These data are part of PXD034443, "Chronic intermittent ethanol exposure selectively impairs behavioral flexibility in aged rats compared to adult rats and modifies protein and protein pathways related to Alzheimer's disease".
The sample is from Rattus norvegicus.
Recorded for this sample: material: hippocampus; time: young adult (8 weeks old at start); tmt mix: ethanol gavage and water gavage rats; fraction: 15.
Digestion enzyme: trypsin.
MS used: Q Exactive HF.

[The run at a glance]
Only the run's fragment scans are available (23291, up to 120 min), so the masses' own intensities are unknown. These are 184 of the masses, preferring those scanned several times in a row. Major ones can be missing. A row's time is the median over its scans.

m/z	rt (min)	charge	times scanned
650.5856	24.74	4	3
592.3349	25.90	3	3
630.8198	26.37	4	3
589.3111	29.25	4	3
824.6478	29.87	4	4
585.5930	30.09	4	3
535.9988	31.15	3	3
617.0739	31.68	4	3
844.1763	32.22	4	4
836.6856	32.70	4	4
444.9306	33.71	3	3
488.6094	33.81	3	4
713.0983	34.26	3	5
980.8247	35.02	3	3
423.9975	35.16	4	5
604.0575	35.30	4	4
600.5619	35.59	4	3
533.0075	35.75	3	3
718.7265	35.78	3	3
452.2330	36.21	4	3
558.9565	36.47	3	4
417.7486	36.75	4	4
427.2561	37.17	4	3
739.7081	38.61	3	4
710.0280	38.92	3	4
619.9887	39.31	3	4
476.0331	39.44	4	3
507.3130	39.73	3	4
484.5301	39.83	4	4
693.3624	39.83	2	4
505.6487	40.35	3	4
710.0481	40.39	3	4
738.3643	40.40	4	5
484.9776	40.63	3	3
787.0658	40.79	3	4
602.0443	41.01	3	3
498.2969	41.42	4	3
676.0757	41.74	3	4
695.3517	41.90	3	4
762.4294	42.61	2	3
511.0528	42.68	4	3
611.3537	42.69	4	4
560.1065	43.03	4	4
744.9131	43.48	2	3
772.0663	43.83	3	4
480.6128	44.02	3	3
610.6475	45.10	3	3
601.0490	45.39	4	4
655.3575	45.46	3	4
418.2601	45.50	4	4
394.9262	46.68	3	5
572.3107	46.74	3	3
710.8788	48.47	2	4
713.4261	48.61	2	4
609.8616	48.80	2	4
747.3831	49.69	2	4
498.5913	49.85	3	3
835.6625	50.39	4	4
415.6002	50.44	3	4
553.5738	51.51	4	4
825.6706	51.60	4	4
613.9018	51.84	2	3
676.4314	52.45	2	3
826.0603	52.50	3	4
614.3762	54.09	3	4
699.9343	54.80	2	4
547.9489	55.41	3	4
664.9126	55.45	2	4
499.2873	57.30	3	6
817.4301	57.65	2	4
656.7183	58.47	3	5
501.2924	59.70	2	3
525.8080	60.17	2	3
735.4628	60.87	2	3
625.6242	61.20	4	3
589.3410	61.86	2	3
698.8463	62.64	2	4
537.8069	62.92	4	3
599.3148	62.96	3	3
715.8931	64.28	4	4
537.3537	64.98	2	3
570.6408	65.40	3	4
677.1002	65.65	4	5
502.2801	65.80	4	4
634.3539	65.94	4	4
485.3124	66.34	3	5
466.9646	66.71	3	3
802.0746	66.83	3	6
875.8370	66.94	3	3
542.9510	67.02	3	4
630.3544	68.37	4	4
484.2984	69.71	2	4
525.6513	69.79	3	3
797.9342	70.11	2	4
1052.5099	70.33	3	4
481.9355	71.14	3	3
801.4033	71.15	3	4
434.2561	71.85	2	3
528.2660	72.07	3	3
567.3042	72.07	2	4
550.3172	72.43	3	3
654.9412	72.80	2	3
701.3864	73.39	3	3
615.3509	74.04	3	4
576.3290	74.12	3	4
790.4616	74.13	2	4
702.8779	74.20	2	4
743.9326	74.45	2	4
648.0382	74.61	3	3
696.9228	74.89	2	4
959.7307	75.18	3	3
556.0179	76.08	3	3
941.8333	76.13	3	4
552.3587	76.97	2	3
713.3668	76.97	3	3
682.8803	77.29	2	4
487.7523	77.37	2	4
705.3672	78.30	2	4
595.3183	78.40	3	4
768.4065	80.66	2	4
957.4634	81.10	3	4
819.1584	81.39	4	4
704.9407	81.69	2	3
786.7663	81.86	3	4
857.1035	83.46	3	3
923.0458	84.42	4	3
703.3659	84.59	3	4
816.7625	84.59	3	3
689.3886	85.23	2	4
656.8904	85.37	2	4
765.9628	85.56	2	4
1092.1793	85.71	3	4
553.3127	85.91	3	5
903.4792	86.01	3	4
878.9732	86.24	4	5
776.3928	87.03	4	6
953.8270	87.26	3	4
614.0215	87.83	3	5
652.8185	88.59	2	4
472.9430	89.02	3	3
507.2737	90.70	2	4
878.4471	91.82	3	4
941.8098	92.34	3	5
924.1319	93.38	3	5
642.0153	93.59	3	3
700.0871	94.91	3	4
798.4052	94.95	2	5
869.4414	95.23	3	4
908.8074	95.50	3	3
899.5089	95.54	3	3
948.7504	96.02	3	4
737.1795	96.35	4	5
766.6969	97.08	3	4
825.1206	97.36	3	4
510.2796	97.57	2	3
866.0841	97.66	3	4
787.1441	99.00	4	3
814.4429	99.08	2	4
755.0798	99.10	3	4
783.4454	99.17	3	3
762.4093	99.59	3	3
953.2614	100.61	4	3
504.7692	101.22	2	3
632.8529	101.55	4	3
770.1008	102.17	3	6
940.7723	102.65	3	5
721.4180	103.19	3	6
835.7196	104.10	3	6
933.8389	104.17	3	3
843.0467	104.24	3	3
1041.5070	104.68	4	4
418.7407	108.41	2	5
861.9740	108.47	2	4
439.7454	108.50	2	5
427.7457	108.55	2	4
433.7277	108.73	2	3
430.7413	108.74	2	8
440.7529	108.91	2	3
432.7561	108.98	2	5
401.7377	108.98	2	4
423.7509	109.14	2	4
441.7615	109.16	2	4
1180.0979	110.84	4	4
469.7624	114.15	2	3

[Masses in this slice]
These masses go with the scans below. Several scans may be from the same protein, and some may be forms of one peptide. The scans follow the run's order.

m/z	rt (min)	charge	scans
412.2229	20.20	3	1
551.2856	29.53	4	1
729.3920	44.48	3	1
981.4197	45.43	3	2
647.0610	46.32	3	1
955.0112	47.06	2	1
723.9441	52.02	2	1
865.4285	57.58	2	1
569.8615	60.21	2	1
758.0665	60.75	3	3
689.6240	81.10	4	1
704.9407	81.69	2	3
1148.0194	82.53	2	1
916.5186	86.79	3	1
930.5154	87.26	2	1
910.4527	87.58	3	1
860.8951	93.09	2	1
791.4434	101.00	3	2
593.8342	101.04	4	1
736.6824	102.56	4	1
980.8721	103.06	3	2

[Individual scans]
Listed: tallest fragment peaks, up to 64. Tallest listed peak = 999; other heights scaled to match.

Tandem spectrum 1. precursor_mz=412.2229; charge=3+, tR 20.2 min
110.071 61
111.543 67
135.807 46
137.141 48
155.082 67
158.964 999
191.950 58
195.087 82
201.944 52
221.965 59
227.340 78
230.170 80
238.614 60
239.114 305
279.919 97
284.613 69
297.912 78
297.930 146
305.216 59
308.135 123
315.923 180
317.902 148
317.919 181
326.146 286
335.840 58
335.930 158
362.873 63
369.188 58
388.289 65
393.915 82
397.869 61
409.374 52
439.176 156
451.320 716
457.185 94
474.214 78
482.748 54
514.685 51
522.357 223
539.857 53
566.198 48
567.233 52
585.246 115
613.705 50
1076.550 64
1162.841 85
Sequences that fit: {"THSMQQAK[TMTpro]": 0.99}
Protein: Oxidation resistance protein 1 (Oxr1, Q4V8B0)
Ion assignments: y(1)+ 451.32 | b(2)+ 239.11 | b(3)+ 326.15 | y(2)+ 522.36 | b(4)-H2O+ 439.18 | b(3)-H2O+ 308.14 | b(5)+ 585.25 | b(4)+ 457.19 | b(5)-NH3++ 284.61 | imm. H 110.07 | cleaved tag 305.22 | b(5)-H2O+ 567.23

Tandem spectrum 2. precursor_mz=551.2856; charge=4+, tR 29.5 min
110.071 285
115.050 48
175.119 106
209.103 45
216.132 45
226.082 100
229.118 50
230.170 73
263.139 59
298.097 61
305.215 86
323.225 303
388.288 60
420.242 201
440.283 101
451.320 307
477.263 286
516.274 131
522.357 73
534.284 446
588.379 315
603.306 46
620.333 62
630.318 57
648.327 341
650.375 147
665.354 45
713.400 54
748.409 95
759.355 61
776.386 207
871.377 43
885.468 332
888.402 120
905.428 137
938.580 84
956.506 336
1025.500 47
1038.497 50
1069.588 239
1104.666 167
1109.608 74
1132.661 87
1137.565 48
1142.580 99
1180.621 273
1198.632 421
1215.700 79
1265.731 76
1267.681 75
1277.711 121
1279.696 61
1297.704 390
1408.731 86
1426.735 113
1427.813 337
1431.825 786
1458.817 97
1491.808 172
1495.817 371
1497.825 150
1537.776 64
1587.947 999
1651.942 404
Sequences that fit: {"[TMTpro]-N[Deamidated]GGNQEVEIAHC[Carbamidomethyl]HK[TMTpro]": 0.99}
Protein: cAMP-dependent protein kinase type II-alpha regulatory subunit (Prkar2a, P12368)
Ion assignments: b(3)+ 534.28 | y(7)+ 1198.63 | y(8)+ 1297.70 | b(4)+ 648.33 | y(5)+ 956.51 | y(4)+ 885.47 | y(2)+ 588.38 | y(1)+ 451.32 | b(2)+ 477.26 | imm. H 110.07 | y(7)-H2O+ 1180.62 | y(6)+ 1069.59 | b(5)+ 776.39 | b(1)+ 420.24 | b(6)+ 905.43 | b(3)-H2O+ 516.27 | b(6)-NH3+ 888.40 | y(9)+ 1426.74 | y(3)+ 748.41 | y(9)-H2O+ 1408.73 | cleaved tag 305.22 | y(10)-NH3+ 1537.78 | a(4)+ 620.33 | b(5)-NH3+ 759.36 | y(8)-H2O+ 1279.70 | int HC[Carbamidomethyl] 298.10 | b(4)-H2O+ 630.32 | int EV 229.12 | int GG 115.05 | int AH 209.10

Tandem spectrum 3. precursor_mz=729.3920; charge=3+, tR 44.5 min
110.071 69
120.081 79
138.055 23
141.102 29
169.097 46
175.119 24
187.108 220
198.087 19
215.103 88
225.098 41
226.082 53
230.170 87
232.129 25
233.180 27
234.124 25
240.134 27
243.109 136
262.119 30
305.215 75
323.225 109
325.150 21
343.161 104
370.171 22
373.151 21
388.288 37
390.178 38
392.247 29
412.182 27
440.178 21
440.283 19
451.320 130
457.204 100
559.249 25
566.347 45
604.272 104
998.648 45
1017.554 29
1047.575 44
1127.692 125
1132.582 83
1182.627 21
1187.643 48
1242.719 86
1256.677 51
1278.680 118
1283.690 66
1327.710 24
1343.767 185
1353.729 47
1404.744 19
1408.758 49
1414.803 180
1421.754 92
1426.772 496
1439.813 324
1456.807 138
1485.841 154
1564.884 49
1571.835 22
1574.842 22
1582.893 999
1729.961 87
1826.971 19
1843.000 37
Sequences that fit: {"DVQNFPAATDEK[TMTpro]DK[TMTpro]": 0.99}
Protein: Protein diaphanous homolog 1 (Diaph1, F1M775)
Ion assignments: y(9)+ 1582.89 | a(2)+ 187.11 | y(6)+ 1343.77 | y(7)+ 1414.80 | y(8)+ 1485.84 | int QN 243.11 | y(1)+ 451.32 | y(4)+ 1127.69 | b(3)+ 343.16 | b(5)+ 604.27 | b(4)+ 457.20 | b(2)+ 215.10 | y(10)+ 1729.96 | y(5)+ 1242.72 | imm. F 120.08 | cleaved tag 305.22 | y(9)-H2O+ 1564.88 | int PA 169.10 | y(3)+ 998.65 | y(2)+ 566.35 | int QNF 390.18 | int NF 262.12 | int PA-CO 141.10 | int PAA 240.13 | int NF-CO 234.12 | b(3)-H2O+ 325.15 | b(4)-NH3+ 440.18 | y(11)-NH3+ 1826.97

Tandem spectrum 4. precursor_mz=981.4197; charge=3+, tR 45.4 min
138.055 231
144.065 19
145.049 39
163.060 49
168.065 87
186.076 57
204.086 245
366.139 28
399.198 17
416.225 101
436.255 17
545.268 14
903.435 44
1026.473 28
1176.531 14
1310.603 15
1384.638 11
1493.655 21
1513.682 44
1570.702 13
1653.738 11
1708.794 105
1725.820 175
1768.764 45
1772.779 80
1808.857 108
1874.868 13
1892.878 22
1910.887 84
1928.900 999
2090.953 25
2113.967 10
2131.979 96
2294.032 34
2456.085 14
Sequences that fit: {"[TMTpro]-MN[Glycan:HexNAc2Hex5]GTDMNLEPGSR": 0.90}
Protein: Contactin-2 (Cntn2, P22063)
Ion assignments: Y1+ 1928.90 | HexNAc 204.09 | HexNAc fragment 138.06 | Y0+ 1725.82 | y(4)+ 416.23 | Y2+ 2131.98 | HexNAc-2H2O 168.07 | HexNAc-H2O 186.08 | y(8)+ 903.44 | Y3+ 2294.03 | HexHexNAc 366.14 | HexNAc fragment 144.07 | b(1)+ 436.26 | y(4)-NH3+ 399.20 | b(9)+ 1310.60 | y(11)+ 1176.53 | y(5)+ 545.27 | Y4+ 2456.09

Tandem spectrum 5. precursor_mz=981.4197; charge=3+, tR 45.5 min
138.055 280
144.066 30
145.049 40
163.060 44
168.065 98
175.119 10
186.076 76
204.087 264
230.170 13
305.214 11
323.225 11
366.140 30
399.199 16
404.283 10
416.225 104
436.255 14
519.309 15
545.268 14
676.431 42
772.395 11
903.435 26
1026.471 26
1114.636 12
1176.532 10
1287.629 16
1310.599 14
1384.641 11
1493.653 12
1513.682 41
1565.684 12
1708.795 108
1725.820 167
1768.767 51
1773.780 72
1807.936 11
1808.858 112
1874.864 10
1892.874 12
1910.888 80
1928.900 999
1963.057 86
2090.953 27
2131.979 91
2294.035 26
Sequences that fit: {"[TMTpro]-MN[Glycan:HexNAc2Hex5]GTDMNLEPGSR": 0.90}
Protein: Contactin-2 (Cntn2, P22063)
Ion assignments: Y1+ 1928.90 | HexNAc fragment 138.06 | HexNAc 204.09 | Y0+ 1725.82 | y(4)+ 416.23 | HexNAc-2H2O 168.07 | Y2+ 2131.98 | HexNAc-H2O 186.08 | HexNAc fragment 144.07 | HexHexNAc 366.14 | Y3+ 2294.04 | y(8)+ 903.44 | y(4)-NH3+ 399.20 | b(9)+ 1310.60 | b(1)+ 436.26 | y(5)+ 545.27 | y(7)+ 772.40 | cleaved tag 305.21 | y(1)+ 175.12 | y(11)+ 1176.53

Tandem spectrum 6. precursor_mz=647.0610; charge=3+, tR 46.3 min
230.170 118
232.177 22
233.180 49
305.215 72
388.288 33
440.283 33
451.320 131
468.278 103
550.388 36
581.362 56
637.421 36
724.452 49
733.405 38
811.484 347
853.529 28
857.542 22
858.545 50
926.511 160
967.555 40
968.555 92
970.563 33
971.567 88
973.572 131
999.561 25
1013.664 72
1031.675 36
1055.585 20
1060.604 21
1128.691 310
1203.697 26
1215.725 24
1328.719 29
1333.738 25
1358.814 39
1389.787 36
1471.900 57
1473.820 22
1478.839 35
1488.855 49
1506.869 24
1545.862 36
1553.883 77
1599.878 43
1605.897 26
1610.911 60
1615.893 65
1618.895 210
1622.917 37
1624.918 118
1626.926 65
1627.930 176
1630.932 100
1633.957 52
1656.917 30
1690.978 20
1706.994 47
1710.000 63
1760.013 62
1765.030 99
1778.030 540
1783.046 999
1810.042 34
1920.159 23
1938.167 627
Sequences that fit: {"[TMTpro]-YLK[TMTpro]N[Deamidated]SSSVK[TMTpro]": 0.99}
Protein: Versican core protein (Fragments) (Vcan, Q9ERB4)
Ion assignments: y(5)+ 811.48 | b(4)+ 1128.69 | y(6)+ 926.51 | y(1)+ 451.32 | b(1)+ 468.28 | b(3)+ 1013.66 | cleaved tag 305.22 | y(8)+ 1471.90 | b(2)+ 581.36 | y(4)+ 724.45 | b(8)+ 1488.86 | y(7)+ 1358.81 | b(7)+ 1389.79 | y(2)+ 550.39 | y(3)+ 637.42 | a(1)+ 440.28 | b(5)+ 1215.73

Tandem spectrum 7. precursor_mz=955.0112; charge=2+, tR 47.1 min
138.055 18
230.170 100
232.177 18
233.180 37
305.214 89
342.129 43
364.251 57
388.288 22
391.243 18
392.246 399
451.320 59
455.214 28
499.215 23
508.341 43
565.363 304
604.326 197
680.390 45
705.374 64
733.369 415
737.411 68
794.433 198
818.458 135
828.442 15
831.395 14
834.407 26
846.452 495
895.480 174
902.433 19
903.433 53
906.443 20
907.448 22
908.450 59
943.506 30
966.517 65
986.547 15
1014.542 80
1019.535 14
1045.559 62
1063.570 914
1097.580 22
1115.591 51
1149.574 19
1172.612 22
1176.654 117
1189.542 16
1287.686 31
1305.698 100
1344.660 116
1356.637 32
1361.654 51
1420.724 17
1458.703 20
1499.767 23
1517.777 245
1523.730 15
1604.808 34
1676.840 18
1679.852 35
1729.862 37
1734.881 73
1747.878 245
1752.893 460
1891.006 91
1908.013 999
Sequences that fit: {"[TMTpro]-SPDELPATGGDGGK[TMTpro]": 0.99}
Protein: Protein diaphanous homolog 1 (Diaph1, F1M775)
Ion assignments: y(9)+ 1063.57 | b(5)+ 846.45 | b(4)+ 733.37 | b(1)+ 392.25 | y(3)+ 565.36 | y(13)+ 1517.78 | y(6)+ 794.43 | b(3)+ 604.33 | y(7)+ 895.48 | a(5)+ 818.46 | y(10)+ 1176.65 | b(11)+ 1344.66 | y(11)+ 1305.70 | cleaved tag 305.21 | b(7)+ 1014.54 | y(5)+ 737.41 | y(8)+ 966.52 | a(4)+ 705.37 | y(9)-H2O+ 1045.56 | y(1)+ 451.32 | a(1)+ 364.25 | b(8)+ 1115.59 | y(4)+ 680.39 | y(2)+ 508.34 | int PDE 342.13 | y(11)-H2O+ 1287.69 | b(6)+ 943.51 | int PDEL 455.21 | int PATGGD 499.22 | y(13)-H2O+ 1499.77 | b(9)+ 1172.61 | b(8)-H2O+ 1097.58 | b(13)+ 1458.70 | y(12)+ 1420.72 | b(5)-H2O+ 828.44 | a(7)+ 986.55

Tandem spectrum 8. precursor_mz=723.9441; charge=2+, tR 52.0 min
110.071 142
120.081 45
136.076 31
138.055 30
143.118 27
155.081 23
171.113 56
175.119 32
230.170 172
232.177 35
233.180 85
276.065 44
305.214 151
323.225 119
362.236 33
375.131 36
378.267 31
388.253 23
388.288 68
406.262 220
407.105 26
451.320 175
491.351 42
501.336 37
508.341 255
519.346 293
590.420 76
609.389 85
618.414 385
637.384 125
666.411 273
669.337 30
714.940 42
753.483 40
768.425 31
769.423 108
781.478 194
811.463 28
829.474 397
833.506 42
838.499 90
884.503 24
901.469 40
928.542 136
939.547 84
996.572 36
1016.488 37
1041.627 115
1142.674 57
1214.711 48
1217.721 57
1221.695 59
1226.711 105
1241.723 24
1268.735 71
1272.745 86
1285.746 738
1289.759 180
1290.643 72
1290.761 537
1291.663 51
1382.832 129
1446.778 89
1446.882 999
Sequences that fit: {"[TMTpro]-TLVYGTGK[TMTpro]": 0.99}
Protein: Oxidation resistance protein 1 (Oxr1, Q4V8B0)
Ion assignments: precursor+ 1446.88 | y(5)+ 829.47 | b(3)+ 618.41 | b(2)+ 519.35 | y(4)+ 666.41 | y(2)+ 508.34 | b(1)+ 406.26 | b(4)+ 781.48 | y(1)+ 451.32 | cleaved tag 305.21 | y(6)+ 928.54 | y(7)+ 1041.63 | b(5)+ 838.50 | y(3)+ 609.39 | b(6)+ 939.55 | a(3)+ 590.42 | precursor-H2O++ 714.94 | a(2)+ 491.35 | a(4)+ 753.48 | b(2)-H2O+ 501.34 | b(7)+ 996.57 | imm. Y 136.08 | a(1)+ 378.27 | y(5)-H2O+ 811.46

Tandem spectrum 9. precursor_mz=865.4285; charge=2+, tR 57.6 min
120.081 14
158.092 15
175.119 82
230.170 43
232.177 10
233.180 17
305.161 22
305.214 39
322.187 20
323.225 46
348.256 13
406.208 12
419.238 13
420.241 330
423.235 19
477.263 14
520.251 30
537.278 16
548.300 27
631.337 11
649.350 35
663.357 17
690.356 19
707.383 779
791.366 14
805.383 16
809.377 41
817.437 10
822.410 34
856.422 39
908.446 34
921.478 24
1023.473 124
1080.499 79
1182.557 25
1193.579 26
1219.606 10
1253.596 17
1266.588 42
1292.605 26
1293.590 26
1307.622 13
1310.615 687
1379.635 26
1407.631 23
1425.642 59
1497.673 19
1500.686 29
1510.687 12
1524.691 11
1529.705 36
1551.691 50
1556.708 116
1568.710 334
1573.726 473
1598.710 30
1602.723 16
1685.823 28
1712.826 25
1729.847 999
Sequences that fit: {"[TMTpro]-N[Deamidated]GATC[Carbamidomethyl]VDGLNTFR": 0.99}
Protein: Versican core protein (Fragments) (Vcan, Q9ERB4)
Ion assignments: precursor+ 1729.85 | y(6)+ 707.38 | y(12)+ 1310.62 | b(1)+ 420.24 | b(7)+ 1023.47 | y(1)+ 175.12 | b(8)+ 1080.50 | b(5)+ 809.38 | cleaved tag 305.21 | precursor-H2O++ 856.42 | b(4)+ 649.35 | b(6)+ 908.45 | y(7)+ 822.41 | y(4)-NH3+ 520.25 | b(3)+ 548.30 | b(9)+ 1193.58 | y(12)-H2O+ 1292.61 | y(12)-NH3+ 1293.59 | y(10)+ 1182.56 | y(8)+ 921.48 | y(2)-NH3+ 305.16 | y(2)+ 322.19 | y(6)-NH3+ 690.36 | y(3)+ 423.24 | y(11)+ 1253.60 | y(4)+ 537.28 | y(7)-NH3+ 805.38 | y(1)-NH3+ 158.09 | b(2)+ 477.26 | imm. F 120.08 | b(5)-H2O+ 791.37 | b(10)+ 1307.62 | y(3)-NH3+ 406.21 | b(4)-H2O+ 631.34

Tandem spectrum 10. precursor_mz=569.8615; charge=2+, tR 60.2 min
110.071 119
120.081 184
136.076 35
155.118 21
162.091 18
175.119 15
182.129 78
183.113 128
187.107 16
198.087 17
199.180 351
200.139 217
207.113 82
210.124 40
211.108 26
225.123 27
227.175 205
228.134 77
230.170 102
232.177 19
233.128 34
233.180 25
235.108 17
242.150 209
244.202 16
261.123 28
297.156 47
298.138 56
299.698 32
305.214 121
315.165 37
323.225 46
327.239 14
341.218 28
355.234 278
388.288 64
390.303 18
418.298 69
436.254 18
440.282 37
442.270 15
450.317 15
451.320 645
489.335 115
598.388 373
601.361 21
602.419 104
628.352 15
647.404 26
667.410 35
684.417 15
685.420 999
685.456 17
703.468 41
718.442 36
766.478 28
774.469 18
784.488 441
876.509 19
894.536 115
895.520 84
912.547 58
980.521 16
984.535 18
Sequences that fit: {"ILQVSFK[TMTpro]": 0.99}
Protein: ELAV-like protein 1 (Elavl1, B5DF91)
Ion assignments: y(3)+ 685.42 | y(1)+ 451.32 | y(4)+ 784.49 | y(2)+ 598.39 | a(2)+ 199.18 | b(3)+ 355.23 | int QV-CO 200.14 | int LQ 242.15 | b(2)+ 227.18 | imm. F 120.08 | cleaved tag 305.21 | y(5)-H2O+ 894.54 | y(5)-NH3+ 895.52 | int SF-CO 207.11 | int QV 228.13 | y(5)+ 912.55 | int QVS-H2O 297.16 | int QVS 315.17 | y(3)-H2O+ 667.41 | int LQV 341.22 | y(4)-H2O+ 766.48 | int SF 235.11 | int VS 187.11 | a(3)+ 327.24

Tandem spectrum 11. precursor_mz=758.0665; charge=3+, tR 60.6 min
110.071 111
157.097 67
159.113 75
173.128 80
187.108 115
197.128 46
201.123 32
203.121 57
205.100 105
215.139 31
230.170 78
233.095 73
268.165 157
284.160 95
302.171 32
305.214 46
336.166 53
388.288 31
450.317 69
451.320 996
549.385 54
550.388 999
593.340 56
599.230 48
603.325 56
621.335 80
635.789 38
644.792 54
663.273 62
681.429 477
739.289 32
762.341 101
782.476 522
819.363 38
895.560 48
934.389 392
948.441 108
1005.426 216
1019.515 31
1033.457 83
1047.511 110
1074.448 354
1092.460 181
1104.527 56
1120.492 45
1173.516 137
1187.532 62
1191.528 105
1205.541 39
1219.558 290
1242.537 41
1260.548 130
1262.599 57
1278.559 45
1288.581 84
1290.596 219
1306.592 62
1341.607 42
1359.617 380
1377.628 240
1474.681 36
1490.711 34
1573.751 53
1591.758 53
Sequences that fit: {"VSVPTHPDDVGDASLTMVK[TMTpro]": 0.99}
Protein: Versican core protein (Fragments) (Vcan, Q9ERB4)
Ion assignments: y(2)+ 550.39 | y(1)+ 451.32 | y(4)+ 782.48 | y(3)+ 681.43 | b(14)-H2O+ 1359.62 | b(12)+ 1219.56 | b(14)+ 1377.63 | b(13)+ 1290.60 | b(3)-H2O+ 268.17 | b(2)+ 187.11 | imm. H 110.07 | b(10)+ 1047.51 | b(9)+ 948.44 | int TM-CO 205.10 | int SVP 284.16 | int SL-CO 173.13 | b(6)+ 621.34 | a(2)+ 159.11 | int TM 233.10 | int VG 157.10 | int PTHPDD 663.27 | a(13)+ 1262.60 | b(6)-H2O+ 603.33 | a(6)+ 593.34 | b(11)+ 1104.53 | b(16)+ 1591.76 | int PTH 336.17 | b(16)-H2O+ 1573.75 | y(5)+ 895.56 | int PDDVGD 599.23 | cleaved tag 305.21 | int VP 197.13 | b(15)+ 1490.71 | int SLT 302.17 | int SL 201.12 | int LT 215.14 | a(10)+ 1019.52

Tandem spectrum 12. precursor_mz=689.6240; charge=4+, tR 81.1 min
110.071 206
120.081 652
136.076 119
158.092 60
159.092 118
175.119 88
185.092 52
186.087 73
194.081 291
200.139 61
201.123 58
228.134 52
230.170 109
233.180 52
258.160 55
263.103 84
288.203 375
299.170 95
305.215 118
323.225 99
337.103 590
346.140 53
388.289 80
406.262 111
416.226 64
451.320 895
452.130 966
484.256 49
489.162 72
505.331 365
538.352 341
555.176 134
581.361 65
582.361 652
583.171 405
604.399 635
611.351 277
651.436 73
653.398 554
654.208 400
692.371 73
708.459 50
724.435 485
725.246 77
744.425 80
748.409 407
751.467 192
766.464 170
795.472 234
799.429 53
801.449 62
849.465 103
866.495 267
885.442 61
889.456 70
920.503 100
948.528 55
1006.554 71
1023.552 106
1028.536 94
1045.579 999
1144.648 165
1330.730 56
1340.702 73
Sequences that fit: {"[TMTpro]-TVVFDTGSSNLWVPSIHC[Carbamidomethyl]K[TMTpro]": 0.99}
Protein: Cathepsin D (Ctsd, P24268)
Ion assignments: y(6)+ 1045.58 | y(1)+ 451.32 | imm. F 120.08 | b(3)+ 604.40 | y(3)+ 748.41 | b(2)+ 505.33 | y(2)+ 611.35 | b(5)+ 866.50 | imm. H 110.07 | b(4)+ 751.47 | y(7)+ 1144.65 | imm. W 159.09 | cleaved tag 305.22 | b(1)+ 406.26 | int FD 263.10 | b(7)-H2O+ 1006.55 | int NL-CO 200.14 | int SI 201.12 | y(8)+ 1330.73 | y(5)+ 948.53 | int PS 185.09 | int NL 228.13

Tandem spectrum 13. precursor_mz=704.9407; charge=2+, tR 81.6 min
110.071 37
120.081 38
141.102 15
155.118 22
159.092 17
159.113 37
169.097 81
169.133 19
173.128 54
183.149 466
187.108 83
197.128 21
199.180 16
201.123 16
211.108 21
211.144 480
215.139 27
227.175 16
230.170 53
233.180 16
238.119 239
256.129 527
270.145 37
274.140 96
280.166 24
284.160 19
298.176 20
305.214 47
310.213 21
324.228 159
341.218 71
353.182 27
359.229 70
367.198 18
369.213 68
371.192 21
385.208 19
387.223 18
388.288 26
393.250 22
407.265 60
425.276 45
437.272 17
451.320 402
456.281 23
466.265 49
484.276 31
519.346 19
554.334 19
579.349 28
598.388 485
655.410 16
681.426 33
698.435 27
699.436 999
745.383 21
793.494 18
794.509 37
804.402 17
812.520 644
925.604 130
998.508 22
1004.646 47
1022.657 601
Sequences that fit: {"VSSLPIITFK[TMTpro]": 0.99}
Protein: Cathepsin D (Ctsd, P24268)
Ion assignments: y(3)+ 699.44 | y(4)+ 812.52 | y(6)+ 1022.66 | b(3)-H2O+ 256.13 | y(2)+ 598.39 | int LP 211.14 | int LP-CO 183.15 | y(1)+ 451.32 | int LPI 324.23 | y(5)+ 925.60 | b(3)+ 274.14 | b(2)+ 187.11 | b(2)-H2O+ 169.10 | a(4)+ 359.23 | b(4)-H2O+ 369.21 | int SL-CO 173.13 | b(5)-H2O+ 466.27 | cleaved tag 305.21 | y(6)-H2O+ 1004.65 | int PIIT 425.28 | imm. F 120.08 | a(2)+ 159.11 | y(4)-H2O+ 794.51 | y(3)-H2O+ 681.43 | b(5)+ 484.28 | b(6)-H2O+ 579.35 | int IT 215.14 | int SLP-H2O 280.17 | a(5)+ 456.28 | int IT-H2O 197.13 | int SLP 298.18 | int SSLP 385.21 | b(4)+ 387.22 | int II 227.18 | int SL 201.12 | int II-CO 199.18 | y(9)++ 655.41

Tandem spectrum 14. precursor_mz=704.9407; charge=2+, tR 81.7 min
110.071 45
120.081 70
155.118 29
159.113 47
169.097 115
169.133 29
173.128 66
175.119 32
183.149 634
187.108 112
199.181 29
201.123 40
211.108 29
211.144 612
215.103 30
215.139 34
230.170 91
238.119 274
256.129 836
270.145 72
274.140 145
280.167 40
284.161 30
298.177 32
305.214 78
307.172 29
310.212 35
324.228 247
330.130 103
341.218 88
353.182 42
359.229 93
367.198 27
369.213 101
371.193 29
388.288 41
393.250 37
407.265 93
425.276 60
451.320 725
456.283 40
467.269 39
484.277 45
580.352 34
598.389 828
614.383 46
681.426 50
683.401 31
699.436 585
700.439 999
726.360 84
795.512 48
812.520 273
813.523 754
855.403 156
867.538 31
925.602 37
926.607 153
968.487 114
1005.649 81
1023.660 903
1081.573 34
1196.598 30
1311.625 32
Same precursor as scan 13 and at about the same time. Recurring here: scan 13's b(2)+, b(3)+, b(5)+, y(1)+, y(2)+, y(3)+, y(4)+ and y(5)+.
Sequences that fit: {"VSSLPIITFK[TMTpro]": 0.99}
Protein: Cathepsin D (Ctsd, P24268)
Ion assignments: b(3)-H2O+ 256.13 | y(2)+ 598.39 | y(1)+ 451.32 | y(3)+ 699.44 | y(4)+ 812.52 | int LPI 324.23 | b(3)+ 274.14 | b(2)-H2O+ 169.10 | b(2)+ 187.11 | b(4)-H2O+ 369.21 | cleaved tag 305.21 | imm. F 120.08 | int PIIT 425.28 | y(3)-H2O+ 681.43 | a(2)+ 159.11 | b(5)+ 484.28 | a(5)+ 456.28 | int SLP-H2O 280.17 | y(5)+ 925.60 | int SLP 298.18

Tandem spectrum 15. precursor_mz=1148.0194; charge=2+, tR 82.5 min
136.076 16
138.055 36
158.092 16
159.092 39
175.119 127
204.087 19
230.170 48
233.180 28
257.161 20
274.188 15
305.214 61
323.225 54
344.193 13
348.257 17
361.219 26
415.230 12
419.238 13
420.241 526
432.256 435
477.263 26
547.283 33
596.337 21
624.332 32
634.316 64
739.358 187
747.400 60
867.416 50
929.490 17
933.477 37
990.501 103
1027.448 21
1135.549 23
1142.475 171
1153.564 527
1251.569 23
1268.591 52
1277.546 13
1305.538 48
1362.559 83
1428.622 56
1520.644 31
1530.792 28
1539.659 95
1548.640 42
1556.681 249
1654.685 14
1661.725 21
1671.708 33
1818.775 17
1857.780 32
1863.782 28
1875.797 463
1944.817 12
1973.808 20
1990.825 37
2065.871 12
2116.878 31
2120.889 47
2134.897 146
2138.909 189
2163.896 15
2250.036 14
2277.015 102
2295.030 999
Sequences that fit: {"[TMTpro]-N[Deamidated]GFDQC[Carbamidomethyl]DYGWLSDASVR": 0.99}
Protein: Versican core protein (Fragments) (Vcan, Q9ERB4)
Ion assignments: precursor+ 2295.03 | y(10)+ 1153.56 | b(1)+ 420.24 | y(16)+ 1875.80 | y(4)+ 432.26 | y(13)+ 1556.68 | b(4)+ 739.36 | b(7)+ 1142.48 | y(1)+ 175.12 | y(9)+ 990.50 | y(13)-NH3+ 1539.66 | b(9)+ 1362.56 | y(6)+ 634.32 | cleaved tag 305.21 | y(7)+ 747.40 | y(12)+ 1428.62 | y(11)+ 1268.59 | b(5)+ 867.42 | b(8)+ 1305.54 | b(10)+ 1548.64 | imm. W 159.09 | y(8)+ 933.48 | y(5)+ 547.28 | y(14)+ 1671.71 | y(16)-H2O+ 1857.78 | b(3)+ 624.33 | a(10)+ 1520.64 | b(13)+ 1863.78 | b(2)+ 477.26 | y(3)+ 361.22 | y(10)-H2O+ 1135.55 | y(11)-NH3+ 1251.57 | b(11)+ 1661.73 | a(3)+ 596.34 | b(6)+ 1027.45 | y(2)-NH3+ 257.16 | y(15)+ 1818.78 | imm. Y 136.08 | y(1)-NH3+ 158.09 | y(2)+ 274.19 | y(14)-NH3+ 1654.69 | a(8)+ 1277.55 | y(3)-NH3+ 344.19 | y(4)-NH3+ 415.23

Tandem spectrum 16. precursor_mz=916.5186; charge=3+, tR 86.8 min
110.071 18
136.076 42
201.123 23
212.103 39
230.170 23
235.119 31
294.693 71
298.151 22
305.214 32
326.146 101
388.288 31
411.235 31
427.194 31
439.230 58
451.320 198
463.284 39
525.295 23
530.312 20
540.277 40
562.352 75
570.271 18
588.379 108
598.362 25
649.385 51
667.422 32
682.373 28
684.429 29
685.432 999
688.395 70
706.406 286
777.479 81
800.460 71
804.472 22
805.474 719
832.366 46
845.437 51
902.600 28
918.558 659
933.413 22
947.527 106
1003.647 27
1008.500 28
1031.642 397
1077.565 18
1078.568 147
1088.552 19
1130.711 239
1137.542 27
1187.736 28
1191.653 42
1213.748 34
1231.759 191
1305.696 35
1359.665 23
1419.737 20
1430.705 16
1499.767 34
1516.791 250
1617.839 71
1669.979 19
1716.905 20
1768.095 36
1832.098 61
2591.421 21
Sequences that fit: {"[TMTpro]-GTVSGVLLVTPNNIMFDPHK[TMTpro]": 0.99}
Protein: Oxidation resistance protein 1 (Oxr1, Q4V8B0)
Ion assignments: y(3)+ 685.43 | b(6)+ 805.47 | b(7)+ 918.56 | b(8)+ 1031.64 | b(5)+ 706.41 | y(10)+ 1516.79 | b(9)+ 1130.71 | y(1)+ 451.32 | b(10)+ 1231.76 | y(6)+ 1078.57 | y(2)+ 588.38 | y(5)+ 947.53 | int PNN 326.15 | a(6)+ 777.48 | b(3)+ 562.35 | y(2)++ 294.69 | y(4)+ 800.46 | y(11)+ 1617.84 | b(5)-H2O+ 688.40 | int PNNI 439.23 | b(4)+ 649.39 | y(7)+ 1191.65 | b(2)+ 463.28 | int PN 212.10 | y(8)+ 1305.70 | y(10)-NH3+ 1499.77 | b(10)-H2O+ 1213.75 | cleaved tag 305.21 | y(3)-H2O+ 667.42 | int PH 235.12 | int TPNN 427.19 | a(8)+ 1003.65 | int TV 201.12 | y(12)+ 1716.91 | y(9)+ 1419.74 | b(14)+ 1669.98 | int PNNIM 570.27 | imm. H 110.07

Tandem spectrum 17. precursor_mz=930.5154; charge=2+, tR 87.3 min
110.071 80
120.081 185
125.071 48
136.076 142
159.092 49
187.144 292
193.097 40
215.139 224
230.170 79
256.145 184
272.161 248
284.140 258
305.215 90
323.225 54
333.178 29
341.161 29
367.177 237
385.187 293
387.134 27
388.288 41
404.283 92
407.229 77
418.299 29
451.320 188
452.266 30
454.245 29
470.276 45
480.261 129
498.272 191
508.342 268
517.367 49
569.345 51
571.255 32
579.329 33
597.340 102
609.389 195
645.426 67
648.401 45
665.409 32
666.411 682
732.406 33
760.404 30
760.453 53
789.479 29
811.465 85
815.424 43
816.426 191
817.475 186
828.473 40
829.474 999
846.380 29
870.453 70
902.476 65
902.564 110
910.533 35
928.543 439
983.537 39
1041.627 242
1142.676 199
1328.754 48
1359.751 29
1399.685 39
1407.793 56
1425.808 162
Relative to scan 8, the neutral mass is about 413.14 Da heavier. The peaks in common include scan 8's y(1)+, y(2)+, y(3)+, y(4)+, y(5)+, y(6)+ and y(7)+.
Sequences that fit: {"TIGYPWTLVYGTGK[TMTpro]": 0.99}
Protein: Oxidation resistance protein 1 (Oxr1, Q4V8B0)
Ion assignments: y(5)+ 829.47 | y(4)+ 666.41 | y(6)+ 928.54 | int PWT 385.19 | a(2)+ 187.14 | y(2)+ 508.34 | int PW 284.14 | b(3)+ 272.16 | y(7)+ 1041.63 | int PWT-H2O 367.18 | b(2)+ 215.14 | y(8)+ 1142.68 | y(3)+ 609.39 | int PWTL 498.27 | y(1)+ 451.32 | int PW-CO 256.15 | y(10)+ 1425.81 | imm. Y 136.08 | int PWTLV 597.34 | cleaved tag 305.22 | y(5)-H2O+ 811.47 | y(10)-H2O+ 1407.79 | imm. W 159.09 | y(9)+ 1328.75 | y(4)-H2O+ 648.40 | y(6)-H2O+ 910.53 | int PWTLVY 760.40

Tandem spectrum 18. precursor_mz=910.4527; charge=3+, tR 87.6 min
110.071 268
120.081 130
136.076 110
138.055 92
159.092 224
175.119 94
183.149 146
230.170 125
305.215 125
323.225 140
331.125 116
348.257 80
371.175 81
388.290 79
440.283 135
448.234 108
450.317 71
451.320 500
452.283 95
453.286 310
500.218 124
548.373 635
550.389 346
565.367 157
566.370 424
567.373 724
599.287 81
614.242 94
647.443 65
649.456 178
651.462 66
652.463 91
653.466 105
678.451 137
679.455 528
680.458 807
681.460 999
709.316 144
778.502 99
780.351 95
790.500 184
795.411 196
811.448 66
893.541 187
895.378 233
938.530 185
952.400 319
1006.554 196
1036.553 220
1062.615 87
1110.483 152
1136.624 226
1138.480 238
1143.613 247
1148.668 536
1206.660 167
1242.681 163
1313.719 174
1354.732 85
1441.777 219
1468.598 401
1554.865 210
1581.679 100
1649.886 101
Sequences that fit: {"[TMTpro]-EC[Carbamidomethyl]DADGWTNDIPIC[Carbamidomethyl]EVVK[TMTpro]": 0.99}
Protein: Complement factor H (Cfh, Q91YB6)
Ion assignments: y(7)+ 1148.67 | y(1)+ 451.32 | b(10)+ 1468.60 | y(2)+ 550.39 | b(6)+ 952.40 | b(7)+ 1138.48 | b(5)+ 895.38 | imm. W 159.09 | y(5)+ 938.53 | y(3)+ 649.46 | a(7)+ 1110.48 | b(3)+ 709.32 | cleaved tag 305.22 | int PIC[Carbamidomethyl]E 500.22 | int TND 331.13 | b(11)+ 1581.68 | y(4)+ 778.50 | b(4)+ 780.35 | int PIC[Carbamidomethyl]EV 599.29 | int PIC[Carbamidomethyl] 371.18

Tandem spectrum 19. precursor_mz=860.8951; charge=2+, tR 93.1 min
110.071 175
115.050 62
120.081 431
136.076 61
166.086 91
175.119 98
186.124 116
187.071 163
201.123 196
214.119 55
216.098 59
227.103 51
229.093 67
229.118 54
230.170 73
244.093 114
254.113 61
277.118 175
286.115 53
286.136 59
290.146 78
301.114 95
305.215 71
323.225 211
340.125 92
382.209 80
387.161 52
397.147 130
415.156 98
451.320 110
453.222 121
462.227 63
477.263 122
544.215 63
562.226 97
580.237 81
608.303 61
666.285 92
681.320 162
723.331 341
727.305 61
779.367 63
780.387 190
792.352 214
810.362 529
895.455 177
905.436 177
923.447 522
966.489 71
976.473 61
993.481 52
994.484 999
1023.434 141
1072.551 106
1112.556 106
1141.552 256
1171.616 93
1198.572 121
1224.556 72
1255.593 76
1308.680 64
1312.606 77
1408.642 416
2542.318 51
Sequences that fit: {"[TMTpro]-GDMDSLAFGGGGGEF": 0.99}
Protein: Oxidation resistance protein 1 (Oxr1, Q4V8B0)
Ion assignments: b(7)+ 994.48 | b(5)+ 810.36 | b(6)+ 923.45 | imm. F 120.08 | b(13)-H2O+ 1408.64 | b(4)+ 723.33 | b(8)+ 1141.55 | b(5)-H2O+ 792.35 | int SL 201.12 | b(6)-H2O+ 905.44 | a(6)+ 895.46 | y(2)-H2O+ 277.12 | int GE 187.07 | b(2)+ 477.26 | b(9)+ 1198.57 | int GGE 244.09 | y(7)-H2O+ 562.23 | int GGGE 301.11 | y(1)+ 166.09 | y(7)+ 580.24 | b(11)+ 1312.61 | b(10)+ 1255.59 | cleaved tag 305.22 | a(7)+ 966.49 | int GGGG 229.09 | int GG 115.05 | b(3)+ 608.30 | y(8)+ 727.31 | b(7)-H2O+ 976.47

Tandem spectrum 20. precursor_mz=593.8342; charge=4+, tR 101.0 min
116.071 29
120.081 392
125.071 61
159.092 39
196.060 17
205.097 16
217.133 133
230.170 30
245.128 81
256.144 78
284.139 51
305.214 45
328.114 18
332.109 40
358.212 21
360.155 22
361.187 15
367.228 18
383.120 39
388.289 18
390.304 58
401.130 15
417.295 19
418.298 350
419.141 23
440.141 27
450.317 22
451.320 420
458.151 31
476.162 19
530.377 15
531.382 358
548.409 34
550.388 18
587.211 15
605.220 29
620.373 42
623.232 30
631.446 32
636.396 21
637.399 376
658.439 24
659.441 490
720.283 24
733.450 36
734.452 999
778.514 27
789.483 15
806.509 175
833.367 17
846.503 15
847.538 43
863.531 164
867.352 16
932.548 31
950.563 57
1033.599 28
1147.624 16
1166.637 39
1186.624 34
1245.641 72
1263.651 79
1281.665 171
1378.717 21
Sequences that fit: {"[TMTpro]-IIQFGSTDDPFLPWK[TMTpro]": 0.99}
Protein: Serine hydrolase RBBP9 (Rbbp9, O88350)
Ion assignments: y(3)+ 734.45 | b(3)+ 659.44 | y(1)+ 451.32 | imm. F 120.08 | y(2)+ 637.40 | b(2)+ 531.38 | b(1)+ 418.30 | b(4)+ 806.51 | b(9)+ 1281.67 | b(5)+ 863.53 | int PF-CO 217.13 | int PF 245.13 | b(9)-H2O+ 1263.65 | int PW-CO 256.14 | a(1)+ 390.30 | b(6)+ 950.56 | int PW 284.14 | cleaved tag 305.21 | y(4)+ 847.54 | y(2)-NH3+ 620.37 | int TDD 332.11 | imm. W 159.09 | b(8)+ 1166.64 | a(3)+ 631.45 | b(6)-H2O+ 932.55 | b(7)-H2O+ 1033.60 | a(4)+ 778.51 | int STDD 419.14 | int DPF 360.16 | int PFL 358.21 | b(10)+ 1378.72 | int DDP 328.11 | int FG 205.10 | b(5)-NH3+ 846.50 | b(4)-NH3+ 789.48

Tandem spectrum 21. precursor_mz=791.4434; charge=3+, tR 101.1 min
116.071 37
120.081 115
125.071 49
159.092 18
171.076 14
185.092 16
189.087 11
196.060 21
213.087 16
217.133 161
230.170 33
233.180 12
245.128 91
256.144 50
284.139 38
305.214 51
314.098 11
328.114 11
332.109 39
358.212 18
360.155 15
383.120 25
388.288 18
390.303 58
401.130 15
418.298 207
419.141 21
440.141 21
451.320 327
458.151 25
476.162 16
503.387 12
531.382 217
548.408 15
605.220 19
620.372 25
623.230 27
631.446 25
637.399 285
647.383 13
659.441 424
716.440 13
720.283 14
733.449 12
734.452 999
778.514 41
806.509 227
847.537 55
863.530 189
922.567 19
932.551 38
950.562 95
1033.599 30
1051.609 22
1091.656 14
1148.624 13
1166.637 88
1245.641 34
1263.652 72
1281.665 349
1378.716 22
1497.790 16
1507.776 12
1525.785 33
Same neutral mass as scan 20, in a different charge state and at about the same time. Shared peaks include that scan's b(6)+, b(8)+, b(9)+, b(10)+, y(1)+, y(2)+, y(3)+ and y(4)+.
Sequences that fit: {"[TMTpro]-IIQFGSTDDPFLPWK[TMTpro]": 0.99}
Protein: Serine hydrolase RBBP9 (Rbbp9, O88350)
Ion assignments: y(3)+ 734.45 | b(3)+ 659.44 | b(9)+ 1281.67 | y(1)+ 451.32 | y(2)+ 637.40 | b(4)+ 806.51 | b(2)+ 531.38 | b(1)+ 418.30 | b(5)+ 863.53 | int PF-CO 217.13 | imm. F 120.08 | b(6)+ 950.56 | int PF 245.13 | b(8)+ 1166.64 | b(9)-H2O+ 1263.65 | a(1)+ 390.30 | y(4)+ 847.54 | cleaved tag 305.21 | int PW-CO 256.14 | a(4)+ 778.51 | int TDD 332.11 | b(6)-H2O+ 932.55 | int PW 284.14 | b(11)+ 1525.79 | b(7)-H2O+ 1033.60 | a(3)+ 631.45 | y(2)-NH3+ 620.37 | b(7)+ 1051.61 | b(10)+ 1378.72 | int STDD 419.14 | a(6)+ 922.57 | imm. W 159.09 | int PFL 358.21 | int DP 213.09 | int DP-CO 185.09 | a(11)+ 1497.79 | int DPF 360.16 | int ST-H2O 171.08 | y(6)+ 1091.66 | y(3)-H2O+ 716.44 | b(8)-H2O+ 1148.62 | a(2)+ 503.39 | b(11)-H2O+ 1507.78 | int DDP 328.11 | int TDD-H2O 314.10 | int ST 189.09

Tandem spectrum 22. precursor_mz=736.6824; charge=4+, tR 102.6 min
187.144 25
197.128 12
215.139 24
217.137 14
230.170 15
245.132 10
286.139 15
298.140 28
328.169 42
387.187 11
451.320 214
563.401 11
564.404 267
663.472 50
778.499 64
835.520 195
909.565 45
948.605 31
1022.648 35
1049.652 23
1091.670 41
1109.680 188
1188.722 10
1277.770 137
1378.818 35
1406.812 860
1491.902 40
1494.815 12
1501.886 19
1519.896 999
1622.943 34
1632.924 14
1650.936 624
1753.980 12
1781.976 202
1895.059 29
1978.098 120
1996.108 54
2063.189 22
Sequences that fit: {"[TMTpro]-K[TMTpro]GDLSPAELMMLTIGDVIK[TMTpro]": 0.99}
Protein: Elongator complex protein 3 (Elp3, D4ACM1)
Ion assignments: b(9)+ 1519.90 | b(8)+ 1406.81 | b(10)+ 1650.94 | y(2)+ 564.40 | y(1)+ 451.32 | b(11)+ 1781.98 | y(5)+ 835.52 | b(5)+ 1109.68 | b(7)+ 1277.77 | b(13)-H2O+ 1978.10 | y(4)+ 778.50 | b(13)+ 1996.11 | y(3)+ 663.47 | b(3)+ 909.57 | b(5)-H2O+ 1091.67 | a(9)+ 1491.90 | a(8)+ 1378.82 | b(4)+ 1022.65 | a(10)+ 1622.94 | y(6)+ 948.61 | b(12)+ 1895.06 | int PAE 298.14 | int LT-CO 187.14 | int LT 215.14 | y(7)+ 1049.65 | b(9)-H2O+ 1501.89 | int GDL 286.14 | b(10)-H2O+ 1632.92 | int LM-CO 217.14 | a(11)+ 1753.98 | int LT-H2O 197.13 | int TIGD 387.19 | int LM 245.13 | b(6)-H2O+ 1188.72

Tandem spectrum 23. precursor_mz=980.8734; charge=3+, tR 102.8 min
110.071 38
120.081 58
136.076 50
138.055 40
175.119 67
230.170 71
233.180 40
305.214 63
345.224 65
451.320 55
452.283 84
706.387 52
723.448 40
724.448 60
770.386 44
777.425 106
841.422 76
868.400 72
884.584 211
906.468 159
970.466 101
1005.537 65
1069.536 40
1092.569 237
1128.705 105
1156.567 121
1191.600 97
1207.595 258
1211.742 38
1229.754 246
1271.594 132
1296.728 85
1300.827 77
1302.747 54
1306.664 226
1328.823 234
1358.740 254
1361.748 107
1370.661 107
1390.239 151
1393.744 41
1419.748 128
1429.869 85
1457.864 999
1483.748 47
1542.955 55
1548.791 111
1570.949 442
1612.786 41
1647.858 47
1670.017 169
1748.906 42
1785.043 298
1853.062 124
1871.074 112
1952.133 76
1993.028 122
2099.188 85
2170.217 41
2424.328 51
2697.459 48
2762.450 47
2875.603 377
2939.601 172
Sequences that fit: {"[TMTpro]-FK[TMTpro]PFTVEIVDSVEAYATM[Oxidation]LR": 0.99}
Protein: Phosphoglucomutase-1 (Pgm1, P38652)
Ion assignments: b(7)+ 1457.86 | b(8)+ 1570.95 | b(10)+ 1785.04 | y(11)-CH4SO+ 1207.60 | b(5)+ 1229.75 | y(10)-CH4SO+ 1092.57 | b(6)+ 1328.82 | y(12)-CH4SO+ 1306.66 | b(2)+ 884.58 | b(9)+ 1670.02 | y(8)-CH4SO+ 906.47 | y(11)+ 1271.59 | y(13)-CH4SO+ 1419.75 | y(18)-CH4SO+ 1993.03 | y(10)+ 1156.57 | y(14)-CH4SO+ 1548.79 | y(12)+ 1370.66 | y(7)-CH4SO+ 777.43 | b(4)+ 1128.71 | y(8)+ 970.47 | a(7)+ 1429.87 | b(1)+ 452.28 | a(6)+ 1300.83 | y(7)+ 841.42 | y(1)+ 175.12 | y(9)-CH4SO+ 1005.54 | cleaved tag 305.21 | imm. F 120.08 | a(8)+ 1542.96 | y(6)-CH4SO+ 706.39 | imm. Y 136.08 | y(15)-CH4SO+ 1647.86 | y(13)+ 1483.75 | y(6)+ 770.39 | y(16)-CH4SO+ 1748.91 | y(14)+ 1612.79 | y(9)+ 1069.54 | b(5)-H2O+ 1211.74

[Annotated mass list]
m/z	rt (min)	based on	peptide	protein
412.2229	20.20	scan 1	THSMQQAK[TMTpro]	Oxr1
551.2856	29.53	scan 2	[TMTpro]-N[Deamidated]GGNQEVEIAHC[Carbamidomethyl]HK[TMTpro]	Prkar2a
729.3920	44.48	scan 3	DVQNFPAATDEK[TMTpro]DK[TMTpro]	Diaph1
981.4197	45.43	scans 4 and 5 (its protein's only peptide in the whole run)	[TMTpro]-MN[Glycan:HexNAc2Hex5]GTDMNLEPGSR	Cntn2 (rests on one peptide)
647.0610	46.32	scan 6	[TMTpro]-YLK[TMTpro]N[Deamidated]SSSVK[TMTpro]	Vcan
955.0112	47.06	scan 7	[TMTpro]-SPDELPATGGDGGK[TMTpro]	Diaph1
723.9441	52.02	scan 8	[TMTpro]-TLVYGTGK[TMTpro]	Oxr1
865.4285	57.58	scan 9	[TMTpro]-N[Deamidated]GATC[Carbamidomethyl]VDGLNTFR	Vcan
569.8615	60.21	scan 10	ILQVSFK[TMTpro]	Elavl1
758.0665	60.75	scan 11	VSVPTHPDDVGDASLTMVK[TMTpro]	Vcan
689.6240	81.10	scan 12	[TMTpro]-TVVFDTGSSNLWVPSIHC[Carbamidomethyl]K[TMTpro]	Ctsd
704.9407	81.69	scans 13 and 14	VSSLPIITFK[TMTpro]	Ctsd
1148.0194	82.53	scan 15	[TMTpro]-N[Deamidated]GFDQC[Carbamidomethyl]DYGWLSDASVR	Vcan
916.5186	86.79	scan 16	[TMTpro]-GTVSGVLLVTPNNIMFDPHK[TMTpro]	Oxr1
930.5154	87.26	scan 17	TIGYPWTLVYGTGK[TMTpro]	Oxr1
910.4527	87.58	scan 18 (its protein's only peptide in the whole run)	[TMTpro]-EC[Carbamidomethyl]DADGWTNDIPIC[Carbamidomethyl]EVVK[TMTpro]	Cfh (rests on one peptide)
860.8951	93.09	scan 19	[TMTpro]-GDMDSLAFGGGGGEF	Oxr1
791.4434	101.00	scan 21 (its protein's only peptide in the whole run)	[TMTpro]-IIQFGSTDDPFLPWK[TMTpro]	Rbbp9 (rests on one peptide)
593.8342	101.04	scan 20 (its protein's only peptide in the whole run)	[TMTpro]-IIQFGSTDDPFLPWK[TMTpro]	Rbbp9 (rests on one peptide)
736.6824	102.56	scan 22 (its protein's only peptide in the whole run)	[TMTpro]-K[TMTpro]GDLSPAELMMLTIGDVIK[TMTpro]	Elp3 (rests on one peptide)
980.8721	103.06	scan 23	[TMTpro]-FK[TMTpro]PFTVEIVDSVEAYATM[Oxidation]LR	Pgm1

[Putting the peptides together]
- Scans 1, 8, 16, 17 and 19: 5 peptides of Oxidation resistance protein 1 (Oxr1, Q4V8B0). These scans cover residues 220-239, 501-508, 696-709 and 784-798 of its 839 residues.
- Scans 3 and 7: 2 peptides of Protein diaphanous homolog 1 (Diaph1, F1M775). These scans cover residues 22-35 and 1065-1078 of its 1265 residues.
- Scans 6, 9, 11 and 15: 4 peptides of Versican core protein (Fragments) (Vcan, Q9ERB4). These scans cover residues 101-119, 289-305, 2480-2492 and 2708-2716 of its 2738 residues.
- Scans 12, 13 and 14: 2 peptides of Cathepsin D (Ctsd, P24268). These scans cover residues 93-111 and 327-336 of its 407 residues.